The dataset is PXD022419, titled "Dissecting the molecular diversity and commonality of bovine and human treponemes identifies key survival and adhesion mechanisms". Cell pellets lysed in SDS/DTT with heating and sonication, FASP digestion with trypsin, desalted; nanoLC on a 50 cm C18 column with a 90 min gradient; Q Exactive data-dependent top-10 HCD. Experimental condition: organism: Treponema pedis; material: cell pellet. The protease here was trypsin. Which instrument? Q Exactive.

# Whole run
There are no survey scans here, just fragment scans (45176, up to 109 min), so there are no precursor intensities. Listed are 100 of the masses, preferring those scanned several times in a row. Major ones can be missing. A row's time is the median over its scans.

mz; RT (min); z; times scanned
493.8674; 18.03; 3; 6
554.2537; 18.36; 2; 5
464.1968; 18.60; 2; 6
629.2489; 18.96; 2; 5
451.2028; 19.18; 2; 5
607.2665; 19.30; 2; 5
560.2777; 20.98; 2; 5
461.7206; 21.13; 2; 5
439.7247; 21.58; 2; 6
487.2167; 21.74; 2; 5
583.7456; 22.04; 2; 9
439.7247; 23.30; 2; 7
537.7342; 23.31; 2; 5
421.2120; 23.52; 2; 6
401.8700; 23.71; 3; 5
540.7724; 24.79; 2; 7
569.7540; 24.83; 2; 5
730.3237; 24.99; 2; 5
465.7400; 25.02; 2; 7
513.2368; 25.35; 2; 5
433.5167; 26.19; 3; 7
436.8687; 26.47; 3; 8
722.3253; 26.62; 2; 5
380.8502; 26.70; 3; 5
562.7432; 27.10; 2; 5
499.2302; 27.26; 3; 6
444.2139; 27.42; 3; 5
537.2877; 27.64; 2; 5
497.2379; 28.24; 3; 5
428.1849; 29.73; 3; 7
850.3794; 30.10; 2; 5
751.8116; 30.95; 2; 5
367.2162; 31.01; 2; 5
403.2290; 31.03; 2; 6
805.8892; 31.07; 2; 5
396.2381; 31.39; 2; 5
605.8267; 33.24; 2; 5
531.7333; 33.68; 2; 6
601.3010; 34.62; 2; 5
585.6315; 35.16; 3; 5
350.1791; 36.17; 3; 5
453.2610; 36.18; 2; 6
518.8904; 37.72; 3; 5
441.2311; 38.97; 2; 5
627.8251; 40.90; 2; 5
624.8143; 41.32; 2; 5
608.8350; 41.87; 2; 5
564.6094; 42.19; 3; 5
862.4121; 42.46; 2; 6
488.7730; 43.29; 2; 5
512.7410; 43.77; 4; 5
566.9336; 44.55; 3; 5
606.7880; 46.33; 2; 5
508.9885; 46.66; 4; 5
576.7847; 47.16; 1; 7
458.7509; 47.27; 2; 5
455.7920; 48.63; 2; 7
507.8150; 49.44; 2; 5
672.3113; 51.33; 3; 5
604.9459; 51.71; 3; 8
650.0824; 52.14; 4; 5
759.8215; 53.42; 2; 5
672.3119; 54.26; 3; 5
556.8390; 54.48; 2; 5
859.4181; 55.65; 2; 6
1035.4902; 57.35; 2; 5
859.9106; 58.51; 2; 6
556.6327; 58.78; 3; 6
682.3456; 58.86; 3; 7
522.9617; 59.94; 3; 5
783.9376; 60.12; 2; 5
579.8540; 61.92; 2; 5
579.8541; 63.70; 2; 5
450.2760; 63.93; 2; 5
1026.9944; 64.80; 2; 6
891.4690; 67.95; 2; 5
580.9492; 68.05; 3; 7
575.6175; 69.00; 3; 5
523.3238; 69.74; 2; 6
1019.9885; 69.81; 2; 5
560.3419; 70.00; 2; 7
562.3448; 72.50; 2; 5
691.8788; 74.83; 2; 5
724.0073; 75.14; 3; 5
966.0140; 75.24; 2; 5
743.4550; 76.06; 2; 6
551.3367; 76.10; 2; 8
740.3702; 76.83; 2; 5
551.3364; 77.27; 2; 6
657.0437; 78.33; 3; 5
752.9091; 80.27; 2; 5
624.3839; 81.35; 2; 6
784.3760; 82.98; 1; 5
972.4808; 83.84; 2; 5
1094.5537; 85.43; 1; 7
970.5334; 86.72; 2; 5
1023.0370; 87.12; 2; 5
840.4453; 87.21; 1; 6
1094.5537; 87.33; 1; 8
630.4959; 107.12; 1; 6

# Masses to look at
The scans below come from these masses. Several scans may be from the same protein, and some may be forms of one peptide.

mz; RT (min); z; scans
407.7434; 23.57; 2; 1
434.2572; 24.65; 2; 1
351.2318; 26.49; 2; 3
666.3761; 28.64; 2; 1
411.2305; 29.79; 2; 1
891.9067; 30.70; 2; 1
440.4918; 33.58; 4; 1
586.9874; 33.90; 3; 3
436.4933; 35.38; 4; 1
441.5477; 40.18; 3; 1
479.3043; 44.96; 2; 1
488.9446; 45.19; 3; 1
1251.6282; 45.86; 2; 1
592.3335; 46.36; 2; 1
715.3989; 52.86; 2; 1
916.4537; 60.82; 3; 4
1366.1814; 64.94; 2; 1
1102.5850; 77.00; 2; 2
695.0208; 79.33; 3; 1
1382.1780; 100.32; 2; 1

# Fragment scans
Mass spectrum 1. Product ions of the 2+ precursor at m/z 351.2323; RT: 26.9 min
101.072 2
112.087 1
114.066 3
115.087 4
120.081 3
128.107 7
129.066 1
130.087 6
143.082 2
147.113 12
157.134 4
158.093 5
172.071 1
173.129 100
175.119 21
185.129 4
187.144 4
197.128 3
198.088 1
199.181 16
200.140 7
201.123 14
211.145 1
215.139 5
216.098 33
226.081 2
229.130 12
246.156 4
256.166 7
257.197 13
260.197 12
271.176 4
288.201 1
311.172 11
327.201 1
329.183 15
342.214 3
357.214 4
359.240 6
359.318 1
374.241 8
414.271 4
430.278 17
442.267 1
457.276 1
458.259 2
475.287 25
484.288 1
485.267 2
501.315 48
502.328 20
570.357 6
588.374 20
Likeliest peptide: LTGGLLK
Confidence: favoured
Also possible: none
Identified fragments: 588.374 is y6, 329.183 is b4, 147.113 is y1, 260.197 is y2, 311.172 is b4-H2O, 130.087 is y1-NH3, 570.357 is y6-H2O, 215.139 is b2, 414.271 is a5, 187.144 is a2, 197.128 is b2-H2O, 442.267 is b5

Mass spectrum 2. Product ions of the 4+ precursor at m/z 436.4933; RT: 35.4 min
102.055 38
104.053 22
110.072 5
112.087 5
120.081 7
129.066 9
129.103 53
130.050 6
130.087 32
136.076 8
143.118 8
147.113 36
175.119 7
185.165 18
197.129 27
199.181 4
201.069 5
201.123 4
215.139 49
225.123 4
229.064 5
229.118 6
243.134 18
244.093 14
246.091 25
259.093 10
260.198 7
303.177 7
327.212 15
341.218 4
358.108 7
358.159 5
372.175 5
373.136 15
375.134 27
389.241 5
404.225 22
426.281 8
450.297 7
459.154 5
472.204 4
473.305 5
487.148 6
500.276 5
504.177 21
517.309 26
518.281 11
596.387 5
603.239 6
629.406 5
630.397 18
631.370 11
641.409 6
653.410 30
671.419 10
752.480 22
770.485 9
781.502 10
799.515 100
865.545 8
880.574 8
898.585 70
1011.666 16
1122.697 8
Likeliest peptide: MNEEVEIVGIRPTKK
Confidence: secure
Also possible: none
Identified fragments: 799.515 is y7, 898.585 is y8, 129.103 is y1-H2O, 102.055 is imm. E, 147.113 is y1, 130.087 is y1-NH3, 375.134 is b3, 246.091 is b2, 104.053 is imm. M, 504.177 is b4, 1011.666 is y9, 373.136 is int. NEE, 327.212 is int. GIR, 244.093 is int. NE, 781.502 is y7-H2O, 259.093 is int. EE, 880.574 is y8-H2O, 1122.697 is y10-H2O, 426.281 is int. VGIR, 358.108 is b3-NH3, 487.148 is b4-NH3, 229.118 is int. EV, 603.239 is b5, 112.087 is imm. R-NH3, 229.064 is b2-NH3, 629.406 is y5, 358.159 is int. EEV, 473.305 is y4, 201.123 is int. EV-CO, 472.204 is int. NEEV
Probable second peptide in the scan: ELILTAGR, 2+, precursor 436.76. Ions: 175.119 is y1, 243.134 is b2, 303.177 is y3, 404.225 is y4, 517.309 is y5, 630.397 is y6

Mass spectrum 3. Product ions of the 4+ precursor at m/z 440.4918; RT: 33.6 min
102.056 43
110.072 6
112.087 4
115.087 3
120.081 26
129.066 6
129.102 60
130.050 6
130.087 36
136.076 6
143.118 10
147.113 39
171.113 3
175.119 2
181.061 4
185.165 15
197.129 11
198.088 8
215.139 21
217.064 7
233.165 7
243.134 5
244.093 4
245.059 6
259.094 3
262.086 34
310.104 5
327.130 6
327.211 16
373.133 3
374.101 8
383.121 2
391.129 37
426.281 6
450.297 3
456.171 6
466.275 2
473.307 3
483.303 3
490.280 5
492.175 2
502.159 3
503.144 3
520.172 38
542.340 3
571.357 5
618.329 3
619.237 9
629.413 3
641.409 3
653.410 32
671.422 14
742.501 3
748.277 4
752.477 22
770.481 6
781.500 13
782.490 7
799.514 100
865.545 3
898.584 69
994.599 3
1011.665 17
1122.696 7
Compared with scan 2, this peptide measures about 15.99 Da heavier. Shared peaks include that scan's y1, y4, y5, y7, y8 and y9. Shifted by that mass: that scan's b2 to 262.086, b3 to 391.129, b4 to 520.172, b5 to 619.237.
Likeliest peptide: M[+15.9949]NEEVEIVGIRPTKK
Confidence: secure
Also possible: none
Identified fragments: 799.514 is y7, 898.584 is y8, 129.102 is y1-H2O, 102.056 is imm. E, 147.113 is y1, 520.172 is b4, 391.129 is b3, 130.087 is y1-NH3, 262.086 is b2, 215.139 is int. EI-CO, 1011.665 is y9, 781.500 is y7-H2O, 143.118 is int. GI-CO, 619.237 is b5, 374.101 is b3-NH3, 198.088 is b2-CH4SO, 1122.696 is y10-H2O, 782.490 is y7-NH3, 426.281 is int. VGIR, 327.130 is b3-CH4SO, 456.171 is b4-CH4SO, 245.059 is b2-NH3, 243.134 is int. EI, 244.093 is int. NE, 112.087 is imm. R-NH3, 748.277 is b6, 373.133 is int. NEE, 503.144 is b4-NH3, 171.113 is int. GI, 742.501 is y6, 502.159 is b4-H2O, 259.094 is int. EE, 629.413 is y5, 473.307 is y4, 483.303 is int. RPTK, 492.175 is a4

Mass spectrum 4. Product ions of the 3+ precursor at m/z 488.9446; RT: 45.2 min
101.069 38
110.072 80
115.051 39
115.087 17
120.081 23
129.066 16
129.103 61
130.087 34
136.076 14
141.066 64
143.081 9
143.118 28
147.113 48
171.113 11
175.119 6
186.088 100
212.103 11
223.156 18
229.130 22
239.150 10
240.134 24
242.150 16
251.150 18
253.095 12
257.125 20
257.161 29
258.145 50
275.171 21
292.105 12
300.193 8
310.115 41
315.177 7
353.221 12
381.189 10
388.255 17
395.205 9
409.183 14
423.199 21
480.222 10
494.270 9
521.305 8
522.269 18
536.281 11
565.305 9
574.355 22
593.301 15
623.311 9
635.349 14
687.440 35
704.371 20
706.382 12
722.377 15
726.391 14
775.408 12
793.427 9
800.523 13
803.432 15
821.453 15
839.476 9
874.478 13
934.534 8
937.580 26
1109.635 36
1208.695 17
Likeliest peptide: GGAAVGDHLISVLQK
Confidence: secure
Also possible: none
Identified fragments: 186.088 is b3, 110.072 is imm. H, 129.103 is y1-H2O, 258.145 is y2-NH3, 147.113 is y1, 310.115 is int. GDH, 115.051 is b2, 1109.635 is y10, 687.440 is y6, 130.087 is y1-NH3, 257.161 is y2-H2O, 143.118 is int. AV-CO, 937.580 is y8, 574.355 is y5, 229.130 is a4, 275.171 is y2, 423.199 is int. GDHL, 257.125 is b4, 251.150 is int. HL, 223.156 is int. HL-CO, 115.087 is int. AA-CO, 1208.695 is y11, 388.255 is y3, 242.150 is int. LQ, 129.066 is int. GA, 409.183 is int. VGDH, 800.523 is y7, 253.095 is int. DH, 171.113 is int. AV, 143.081 is int. AA, 395.205 is b6-H2O, 300.193 is int. ISV

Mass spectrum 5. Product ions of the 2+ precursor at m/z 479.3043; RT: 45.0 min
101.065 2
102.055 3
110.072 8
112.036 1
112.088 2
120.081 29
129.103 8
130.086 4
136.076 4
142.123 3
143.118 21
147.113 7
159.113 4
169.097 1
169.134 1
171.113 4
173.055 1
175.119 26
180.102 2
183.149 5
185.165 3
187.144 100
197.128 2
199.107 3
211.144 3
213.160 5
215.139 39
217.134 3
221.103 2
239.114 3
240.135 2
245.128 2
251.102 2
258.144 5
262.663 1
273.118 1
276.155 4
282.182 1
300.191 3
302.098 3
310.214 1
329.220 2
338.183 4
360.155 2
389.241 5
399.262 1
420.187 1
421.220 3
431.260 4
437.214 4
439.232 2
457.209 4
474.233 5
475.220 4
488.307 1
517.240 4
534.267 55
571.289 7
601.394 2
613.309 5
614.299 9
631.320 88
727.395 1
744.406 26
Likeliest peptide: GLSVIVLEK
Confidence: probable
Also possible: none
Identified fragments: 143.118 is a2, 129.103 is y1-H2O, 147.113 is y1, 389.241 is y3, 258.144 is b3, 171.113 is b2, 276.155 is y2, 130.086 is y1-NH3, 102.055 is imm. E, 601.394 is y5, 240.135 is b3-H2O, 488.307 is y4
Probable second peptide in the scan: TILPPFDR, 2+, precursor 479.77. Ions: 175.119 is y1, 215.139 is b2, 437.214 is y3, 534.267 is y4, 631.320 is y5, 744.406 is y6

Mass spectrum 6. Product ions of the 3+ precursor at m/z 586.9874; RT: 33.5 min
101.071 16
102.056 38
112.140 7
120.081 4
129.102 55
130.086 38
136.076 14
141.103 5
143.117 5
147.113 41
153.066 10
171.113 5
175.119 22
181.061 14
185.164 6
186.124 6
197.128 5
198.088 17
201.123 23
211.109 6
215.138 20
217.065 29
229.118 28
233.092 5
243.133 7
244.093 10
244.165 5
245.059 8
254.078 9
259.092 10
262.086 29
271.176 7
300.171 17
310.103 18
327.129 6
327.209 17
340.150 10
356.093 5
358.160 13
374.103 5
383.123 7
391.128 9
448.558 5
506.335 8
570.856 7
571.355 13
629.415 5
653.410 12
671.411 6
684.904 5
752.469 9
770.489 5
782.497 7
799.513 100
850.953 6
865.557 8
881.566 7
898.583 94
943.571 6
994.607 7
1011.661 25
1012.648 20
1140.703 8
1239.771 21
Same neutral mass as scan 3, at another charge and at about the same time. The peaks in common include scan 3's b2, b3, y1, y5, y7, y8 and y9.
Likeliest peptide: M[+15.9949]NEEVEIVGIRPTKK
Confidence: secure
Also possible: none
Identified fragments: 799.513 is y7, 898.583 is y8, 129.102 is y1-H2O, 147.113 is y1, 130.086 is y1-NH3, 102.056 is imm. E, 262.086 is b2, 229.118 is int. EV, 1011.661 is y9, 201.123 is int. EV-CO, 1239.771 is y11, 215.138 is int. EI-CO, 198.088 is b2-CH4SO, 358.160 is int. EEV, 340.150 is int. EEV-H2O, 259.092 is int. EE, 244.093 is int. NE, 391.128 is b3, 245.059 is b2-NH3, 1140.703 is y10, 506.335 is y9++, 243.133 is int. EI, 881.566 is y8-NH3, 782.497 is y7-NH3, 570.856 is y10++, 327.129 is b3-CH4SO, 211.109 is int. EV-H2O, 684.904 is y12++, 171.113 is int. GI, 374.103 is b3-NH3, 143.117 is int. GI-CO, 629.415 is y5

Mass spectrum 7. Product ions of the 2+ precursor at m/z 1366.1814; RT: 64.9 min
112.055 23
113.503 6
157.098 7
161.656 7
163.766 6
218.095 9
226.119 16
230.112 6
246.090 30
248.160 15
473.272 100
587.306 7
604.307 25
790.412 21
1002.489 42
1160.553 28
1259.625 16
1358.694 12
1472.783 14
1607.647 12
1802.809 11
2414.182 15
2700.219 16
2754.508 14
Likeliest peptide: NMITGAAQMDGAVLVVSAPDSVMPQTK
Confidence: probable
Also possible: none
Identified fragments: 473.272 is y4, 1002.489 is y9, 246.090 is b2, 1160.553 is y11, 604.307 is y5, 790.412 is y7, 226.119 is int. PQ, 1259.625 is y12, 248.160 is y2, 1358.694 is y13, 218.095 is a2, 230.112 is int. QT

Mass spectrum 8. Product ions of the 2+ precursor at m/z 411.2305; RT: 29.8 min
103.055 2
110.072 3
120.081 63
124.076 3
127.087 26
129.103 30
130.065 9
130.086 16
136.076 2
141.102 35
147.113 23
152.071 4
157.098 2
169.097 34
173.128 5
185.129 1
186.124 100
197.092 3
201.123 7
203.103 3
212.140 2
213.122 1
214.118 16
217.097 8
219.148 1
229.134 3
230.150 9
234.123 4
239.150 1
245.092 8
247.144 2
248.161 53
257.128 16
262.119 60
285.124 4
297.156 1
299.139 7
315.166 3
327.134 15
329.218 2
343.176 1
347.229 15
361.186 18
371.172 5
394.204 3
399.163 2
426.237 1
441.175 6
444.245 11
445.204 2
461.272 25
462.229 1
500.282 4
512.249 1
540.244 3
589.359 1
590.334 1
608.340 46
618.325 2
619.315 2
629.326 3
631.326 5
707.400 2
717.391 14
Likeliest peptide: NVFSNLK
Confidence: probable
Also possible: none
Identified fragments: 186.124 is a2, 120.081 is imm. F, 608.340 is y5, 129.103 is y1-H2O, 461.272 is y4, 147.113 is y1, 361.186 is b3, 130.086 is y1-NH3, 214.118 is b2, 444.245 is y4-NH3, 315.166 is int. SNL, 197.092 is b2-NH3, 247.144 is int. VF, 590.334 is y5-H2O, 219.148 is int. VF-CO, 343.176 is b3-H2O, 297.156 is int. SNL-H2O

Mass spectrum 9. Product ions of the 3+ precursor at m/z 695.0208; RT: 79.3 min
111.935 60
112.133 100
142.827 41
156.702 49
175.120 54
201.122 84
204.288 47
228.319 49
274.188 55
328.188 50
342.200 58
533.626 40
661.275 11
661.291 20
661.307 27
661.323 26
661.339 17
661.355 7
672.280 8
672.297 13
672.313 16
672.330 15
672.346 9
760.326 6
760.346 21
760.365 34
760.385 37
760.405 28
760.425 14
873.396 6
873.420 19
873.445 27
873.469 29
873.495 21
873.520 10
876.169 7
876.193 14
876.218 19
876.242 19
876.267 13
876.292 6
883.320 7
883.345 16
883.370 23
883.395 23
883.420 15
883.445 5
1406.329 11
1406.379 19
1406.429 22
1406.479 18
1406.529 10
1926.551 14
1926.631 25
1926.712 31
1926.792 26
Likeliest peptide: IDLVDDPDLVDLVEEEVR
Confidence: probable
Also possible: none
Identified fragments: 201.122 is a2, 342.200 is b3, 274.188 is y2, 175.120 is y1, 328.188 is int. DLV, 760.385 is y6, 873.469 is y7, 661.307 is y5, 883.395 is b8

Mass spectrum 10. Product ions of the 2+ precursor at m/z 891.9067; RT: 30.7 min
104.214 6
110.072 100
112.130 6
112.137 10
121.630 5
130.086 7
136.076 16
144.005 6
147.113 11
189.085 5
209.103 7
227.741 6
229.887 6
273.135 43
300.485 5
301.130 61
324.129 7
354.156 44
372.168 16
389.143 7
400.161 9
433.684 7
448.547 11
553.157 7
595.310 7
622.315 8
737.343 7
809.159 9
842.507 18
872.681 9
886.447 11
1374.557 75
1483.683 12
Likeliest peptide: HYAHIDC[+57.0215]PGHADYVK
Confidence: secure
Also possible: none
Identified fragments: 110.072 is imm. H, 1374.557 is b12, 301.130 is b2, 354.156 is b3-H2O, 273.135 is a2, 372.168 is b3, 136.076 is imm. Y, 147.113 is y1, 886.447 is y8, 622.315 is b5, 737.343 is b6, 595.310 is y5, 209.103 is int. AH, 130.086 is y1-NH3, 324.129 is int. HAD

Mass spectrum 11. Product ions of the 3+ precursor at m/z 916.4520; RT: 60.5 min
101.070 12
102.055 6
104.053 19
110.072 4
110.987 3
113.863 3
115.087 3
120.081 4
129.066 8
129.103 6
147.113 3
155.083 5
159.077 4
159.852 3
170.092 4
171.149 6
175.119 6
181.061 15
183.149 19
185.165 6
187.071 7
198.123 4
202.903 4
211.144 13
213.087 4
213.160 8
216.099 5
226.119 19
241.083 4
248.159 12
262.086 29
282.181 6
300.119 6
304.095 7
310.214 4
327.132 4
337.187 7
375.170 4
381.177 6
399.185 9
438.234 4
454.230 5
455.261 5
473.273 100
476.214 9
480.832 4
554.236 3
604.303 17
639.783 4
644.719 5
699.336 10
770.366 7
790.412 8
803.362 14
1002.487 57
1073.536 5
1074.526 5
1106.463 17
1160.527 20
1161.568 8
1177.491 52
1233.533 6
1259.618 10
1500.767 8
Compared with scan 7, this peptide measures about 15.99 Da heavier. Recurring here: scan 7's y2, y4, y5, y7, y9 and y12.
Likeliest peptide: NM[+15.9949]ITGAAQMDGAVLVVSAPDSVMPQTK
Confidence: secure
Also possible: none
Identified fragments: 473.273 is y4, 1002.487 is y9, 1177.491 is b12, 262.086 is b2, 104.053 is imm. M, 226.119 is int. PQ, 1106.463 is b11, 604.303 is y5, 803.362 is b8, 248.159 is y2, 101.070 is imm. Q, 1259.618 is y12, 476.214 is b4, 399.185 is int. PDSV, 129.066 is int. GA, 790.412 is y7, 213.160 is int. VL, 304.095 is int. MDG, 185.165 is int. VL-CO, 129.103 is y1-H2O, 300.119 is int. PDS, 1073.536 is y10, 455.261 is y4-H2O, 198.123 is int. PQ-CO, 159.077 is int. TG, 213.087 is int. PD, 375.170 is b3, 147.113 is y1

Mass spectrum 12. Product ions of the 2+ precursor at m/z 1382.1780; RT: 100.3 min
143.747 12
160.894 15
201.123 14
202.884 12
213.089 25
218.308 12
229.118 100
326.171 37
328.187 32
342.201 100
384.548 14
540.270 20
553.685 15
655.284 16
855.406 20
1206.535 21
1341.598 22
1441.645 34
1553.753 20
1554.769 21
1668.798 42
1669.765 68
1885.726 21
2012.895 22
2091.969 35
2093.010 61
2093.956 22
Against scan 9, this peptide measures about 680.30 Da heavier. Shared peaks include scan 9's b3. Shifted by that mass: that scan's y1 to 855.406 (y7 here), y5 to 1341.598 (y11 here), y7 to 1553.753 (y13 here).
Likeliest peptide: IDLVDDPDLVDLVEEEVRETLSSY
Confidence: probable
Also possible: none
Identified fragments: 342.201 is b3, 229.118 is b2, 2093.010 is y18, 1668.798 is y14, 326.171 is int. PDL, 328.187 is int. DLV, 1341.598 is y11, 1554.769 is y13 13C, 855.406 is y7, 1553.753 is y13, 201.123 is a2

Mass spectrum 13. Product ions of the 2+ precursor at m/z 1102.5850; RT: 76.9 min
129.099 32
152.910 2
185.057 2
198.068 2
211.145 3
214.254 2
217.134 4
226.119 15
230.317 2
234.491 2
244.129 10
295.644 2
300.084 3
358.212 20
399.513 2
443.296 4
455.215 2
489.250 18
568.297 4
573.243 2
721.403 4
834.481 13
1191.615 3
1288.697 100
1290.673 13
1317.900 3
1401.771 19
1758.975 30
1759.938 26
Likeliest peptide: DSDKPFLLPIEDIFTIQGR
Confidence: probable
Also possible: none
Identified fragments: 1288.697 is y11, 1758.975 is y15, 358.212 is int. PFL, 1401.771 is y12, 834.481 is y7, 244.129 is int. DK, 721.403 is y6, 568.297 is int. PIEDI, 1191.615 is y10, 211.145 is int. LP, 300.084 is b3-H2O, 185.057 is b2-H2O, 455.215 is int. PIED

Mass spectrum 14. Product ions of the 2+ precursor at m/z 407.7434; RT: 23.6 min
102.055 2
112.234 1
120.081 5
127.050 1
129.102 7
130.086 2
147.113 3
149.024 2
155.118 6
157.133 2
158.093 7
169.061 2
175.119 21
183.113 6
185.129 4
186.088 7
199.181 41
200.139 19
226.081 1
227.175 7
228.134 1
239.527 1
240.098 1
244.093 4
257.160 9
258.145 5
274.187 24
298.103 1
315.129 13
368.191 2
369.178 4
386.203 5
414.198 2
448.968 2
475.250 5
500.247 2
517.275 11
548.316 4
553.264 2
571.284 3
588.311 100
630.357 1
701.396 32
Likeliest peptide: IIANEVR
Confidence: probable
Also possible: none
Identified fragments: 588.311 is y5, 199.181 is a2, 701.396 is y6, 274.187 is y2, 175.119 is y1, 315.129 is int. ANE, 517.275 is y4, 257.160 is y2-NH3, 227.175 is b2, 186.088 is int. AN, 158.093 is y1-NH3, 386.203 is y3-NH3, 244.093 is int. NE, 185.129 is int. IA, 571.284 is y5-NH3, 157.133 is int. IA-CO, 414.198 is int. ANEV, 102.055 is imm. E, 500.247 is y4-NH3, 226.081 is int. NE-H2O

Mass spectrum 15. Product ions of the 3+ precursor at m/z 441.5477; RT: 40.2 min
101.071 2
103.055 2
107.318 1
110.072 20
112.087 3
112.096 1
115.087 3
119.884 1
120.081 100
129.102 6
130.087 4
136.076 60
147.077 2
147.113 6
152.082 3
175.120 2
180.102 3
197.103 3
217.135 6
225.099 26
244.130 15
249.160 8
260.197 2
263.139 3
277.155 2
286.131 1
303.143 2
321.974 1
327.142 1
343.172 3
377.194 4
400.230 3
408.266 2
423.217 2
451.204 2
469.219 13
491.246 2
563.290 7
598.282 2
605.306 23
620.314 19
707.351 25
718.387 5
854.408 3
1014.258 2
Likeliest peptide: HSPFFSGYRPQ
Confidence: secure
Also possible: none
Identified fragments: 120.081 is imm. F, 136.076 is imm. Y, 225.099 is b2, 707.351 is y6, 110.072 is imm. H, 620.314 is y5, 244.130 is y2, 469.219 is b4, 563.290 is y4, 377.194 is int. GYR, 112.087 is imm. R-NH3, 197.103 is a2, 854.408 is y7, 400.230 is y3, 147.077 is y1, 451.204 is b4-H2O, 101.071 is imm. Q, 598.282 is b5-H2O

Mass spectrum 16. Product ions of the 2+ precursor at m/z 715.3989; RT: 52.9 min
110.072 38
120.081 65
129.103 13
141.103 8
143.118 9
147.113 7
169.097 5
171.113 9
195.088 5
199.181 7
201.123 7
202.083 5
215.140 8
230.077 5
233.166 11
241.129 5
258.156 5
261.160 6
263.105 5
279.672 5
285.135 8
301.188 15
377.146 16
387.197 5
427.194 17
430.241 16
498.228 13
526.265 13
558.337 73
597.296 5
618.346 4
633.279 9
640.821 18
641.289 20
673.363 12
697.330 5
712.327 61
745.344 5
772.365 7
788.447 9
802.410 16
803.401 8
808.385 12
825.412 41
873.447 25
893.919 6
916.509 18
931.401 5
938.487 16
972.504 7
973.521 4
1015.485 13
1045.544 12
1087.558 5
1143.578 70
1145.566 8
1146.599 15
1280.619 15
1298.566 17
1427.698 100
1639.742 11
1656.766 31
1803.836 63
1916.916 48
Likeliest peptide: GLLTEGAGLSELAAK
Confidence: probable
Also possible: none
Identified fragments: 916.509 is y10, 430.241 is y9++, 1146.599 is y12, 129.103 is y1-H2O, 1045.544 is y11, 143.118 is a2, 788.447 is y8, 171.113 is b2, 147.113 is y1, 201.123 is y2-NH3, 618.346 is y6
Probable second peptide in the scan: APSNQVDILLFNDFHGNVAEDTRPGK, 4+, precursor 714.36. Ions: 169.097 is b2, 301.188 is y3, 498.228 is b5, 558.337 is y5, 597.296 is b6, 673.363 is y6, 712.327 is b7, 802.410 is y7, 825.412 is b8, 873.447 is y8, 938.487 is b9, 972.504 is y9, 1143.578 is y11, 1427.698 is y13, 1656.766 is y15, 1803.836 is y16, 1916.916 is y17

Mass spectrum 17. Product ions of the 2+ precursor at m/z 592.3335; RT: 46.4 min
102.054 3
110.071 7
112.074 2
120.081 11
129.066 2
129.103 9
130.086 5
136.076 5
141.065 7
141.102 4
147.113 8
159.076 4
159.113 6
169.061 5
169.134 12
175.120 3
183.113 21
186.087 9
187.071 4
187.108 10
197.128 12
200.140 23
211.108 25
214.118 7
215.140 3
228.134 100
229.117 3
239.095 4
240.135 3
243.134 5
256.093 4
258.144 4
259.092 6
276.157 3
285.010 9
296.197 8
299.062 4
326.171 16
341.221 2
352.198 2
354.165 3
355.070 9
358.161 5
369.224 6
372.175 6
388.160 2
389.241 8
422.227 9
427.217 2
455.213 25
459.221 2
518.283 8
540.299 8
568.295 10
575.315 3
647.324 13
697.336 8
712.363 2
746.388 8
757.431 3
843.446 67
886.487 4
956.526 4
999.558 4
Likeliest peptide: LNIPVEELEK
Confidence: secure
Also possible: none
Identified fragments: 228.134 is b2, 843.446 is y7, 211.108 is b2-NH3, 455.213 is int. PVEE, 200.140 is a2, 326.171 is int. PVE, 647.324 is y5, 197.128 is int. PV, 169.134 is int. PV-CO, 568.295 is int. PVEEL, 129.103 is y1-H2O, 422.227 is y7++, 147.113 is y1, 518.283 is y4, 389.241 is y3, 697.336 is int. PVEELE, 746.388 is y6, 259.092 is int. EE, 372.175 is int. EEL, 243.134 is int. EL, 130.086 is y1-NH3, 358.161 is int. VEE, 258.144 is y2-H2O, 956.526 is y8, 276.157 is y2, 215.140 is int. EL-CO, 102.054 is imm. E, 354.165 is int. EEL-H2O, 229.117 is int. VE, 341.221 is b3

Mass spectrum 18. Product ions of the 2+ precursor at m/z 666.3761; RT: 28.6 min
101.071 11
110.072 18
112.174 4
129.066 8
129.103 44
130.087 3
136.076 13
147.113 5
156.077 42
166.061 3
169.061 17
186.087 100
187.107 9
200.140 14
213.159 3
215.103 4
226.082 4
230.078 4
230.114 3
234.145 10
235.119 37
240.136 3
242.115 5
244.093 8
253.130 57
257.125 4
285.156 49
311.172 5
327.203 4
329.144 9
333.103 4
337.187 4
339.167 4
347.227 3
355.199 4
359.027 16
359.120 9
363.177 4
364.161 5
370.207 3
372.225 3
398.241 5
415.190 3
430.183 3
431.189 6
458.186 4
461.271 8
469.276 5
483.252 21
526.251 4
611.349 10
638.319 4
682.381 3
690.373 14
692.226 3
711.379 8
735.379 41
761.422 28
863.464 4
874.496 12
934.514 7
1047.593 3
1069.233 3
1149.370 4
Likeliest peptide: GQVLAKPGSIQPH
Confidence: secure
Also possible: none
Identified fragments: 186.087 is b2, 253.130 is y2, 285.156 is b3, 156.077 is y1, 735.379 is y7, 235.119 is y2-H2O, 110.072 is imm. H, 169.061 is b2-NH3, 200.140 is int. AK, 101.071 is imm. Q, 934.514 is y9, 364.161 is y3-NH3, 242.115 is int. PGS, 469.276 is b5, 398.241 is b4, 363.177 is y3-H2O, 355.199 is int. PGSI, 638.319 is y6, 370.207 is int. KPGS, 213.159 is int. VL, 1047.593 is y10

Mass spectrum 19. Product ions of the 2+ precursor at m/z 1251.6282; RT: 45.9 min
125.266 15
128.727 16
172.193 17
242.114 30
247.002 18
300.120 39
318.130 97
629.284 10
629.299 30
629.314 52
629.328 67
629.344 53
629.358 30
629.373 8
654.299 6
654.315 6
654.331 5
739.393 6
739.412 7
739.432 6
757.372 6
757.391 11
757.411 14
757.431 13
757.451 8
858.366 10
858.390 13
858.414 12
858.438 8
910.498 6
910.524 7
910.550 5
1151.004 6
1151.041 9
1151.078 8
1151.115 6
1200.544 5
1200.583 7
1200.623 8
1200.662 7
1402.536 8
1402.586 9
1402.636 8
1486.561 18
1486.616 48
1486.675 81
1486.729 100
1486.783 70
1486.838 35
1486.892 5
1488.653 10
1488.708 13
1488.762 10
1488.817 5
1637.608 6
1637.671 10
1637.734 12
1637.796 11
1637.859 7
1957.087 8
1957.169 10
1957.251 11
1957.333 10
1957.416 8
Likeliest peptide: TTDITGTVNLPEGTDMVKPGDNVK
Confidence: uncertain
Also possible: none
Identified fragments: 1486.729 is y14, 318.130 is b3, 629.328 is y6, 300.120 is b3-H2O, 757.411 is y7, 739.412 is y7-H2O

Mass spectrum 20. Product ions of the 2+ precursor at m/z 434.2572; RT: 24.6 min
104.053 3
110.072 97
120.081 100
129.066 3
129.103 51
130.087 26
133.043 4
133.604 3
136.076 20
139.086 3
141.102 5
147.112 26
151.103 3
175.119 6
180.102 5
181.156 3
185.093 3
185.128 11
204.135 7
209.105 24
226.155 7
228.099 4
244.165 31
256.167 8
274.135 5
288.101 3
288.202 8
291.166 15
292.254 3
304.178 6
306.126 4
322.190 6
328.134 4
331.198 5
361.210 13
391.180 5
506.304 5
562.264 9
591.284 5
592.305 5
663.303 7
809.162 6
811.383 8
Likeliest peptide: HALALASGK
Confidence: secure
Also possible: none
Identified fragments: 110.072 is imm. H, 129.103 is y1-H2O, 147.112 is y1, 130.087 is y1-NH3, 209.105 is b2, 291.166 is y3, 361.210 is b8++, 256.167 is int. ALA, 204.135 is y2, 304.178 is b3-H2O, 322.190 is b3, 506.304 is b5, 274.135 is y3-NH3

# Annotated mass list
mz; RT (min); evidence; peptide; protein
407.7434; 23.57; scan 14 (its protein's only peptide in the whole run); IIANEVR; Methyl-accepting transducer domain-containing protein (A0AA87NV31) (rests on one peptide)
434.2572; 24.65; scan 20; HALALASGK; Urocanate reductase (S6A4S0)
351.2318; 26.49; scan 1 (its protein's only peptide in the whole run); LTGGLLK (uncertain); MOSC domain-containing protein (A0AA87NPQ8), if the peptide is right (rests on one peptide)
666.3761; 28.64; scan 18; GQVLAKPGSIQPH; tuf
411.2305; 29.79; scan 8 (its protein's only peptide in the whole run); NVFSNLK; DUF4097 domain-containing protein (S6A1X2) (rests on one peptide)
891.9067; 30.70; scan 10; HYAHIDC[+57.0215]PGHADYVK; tuf
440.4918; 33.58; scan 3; M[+15.9949]NEEVEIVGIRPTKK; a variant or close relative of tuf
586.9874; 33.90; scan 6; M[+15.9949]NEEVEIVGIRPTKK; a variant or close relative of tuf
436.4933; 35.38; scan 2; MNEEVEIVGIRPTKK; a variant or close relative of tuf
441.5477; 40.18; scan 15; HSPFFSGYRPQ; tuf
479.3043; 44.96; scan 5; GLSVIVLEK; Urocanate reductase (S6A4S0)
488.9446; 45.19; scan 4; GGAAVGDHLISVLQK; Urocanate reductase (S6A4S0)
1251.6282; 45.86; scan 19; TTDITGTVNLPEGTDMVKPGDNVK (uncertain); a variant or close relative of tuf, if the peptide is right
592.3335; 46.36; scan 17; LNIPVEELEK; Urocanate reductase (S6A4S0)
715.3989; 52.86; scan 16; GLLTEGAGLSELAAK; Urocanate reductase (S6A4S0)
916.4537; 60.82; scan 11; NM[+15.9949]ITGAAQMDGAVLVVSAPDSVMPQTK; a variant or close relative of tuf
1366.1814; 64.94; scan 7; NMITGAAQMDGAVLVVSAPDSVMPQTK; a variant or close relative of tuf
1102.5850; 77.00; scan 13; DSDKPFLLPIEDIFTIQGR; a variant or close relative of tuf
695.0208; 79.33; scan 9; IDLVDDPDLVDLVEEEVR; a variant or close relative of tuf
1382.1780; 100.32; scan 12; IDLVDDPDLVDLVEEEVRETLSSY; a variant or close relative of tuf

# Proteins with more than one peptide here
- Scans 2, 3, 6, 7, 9, 10, 11, 12, 13, 15 and 18: 8 peptides of Elongation factor Tu (tuf, A0AA87NW34, Treponema medium) or of its close relatives. Scan 19 may belong here too.
- Scans 4, 5, 16, 17 and 20: 5 peptides of Urocanate reductase (TPE_2237, S6A4S0, Treponema pedis). These scans cover residues 113-121, 158-166, 258-272 and 446-470 of its 580 residues.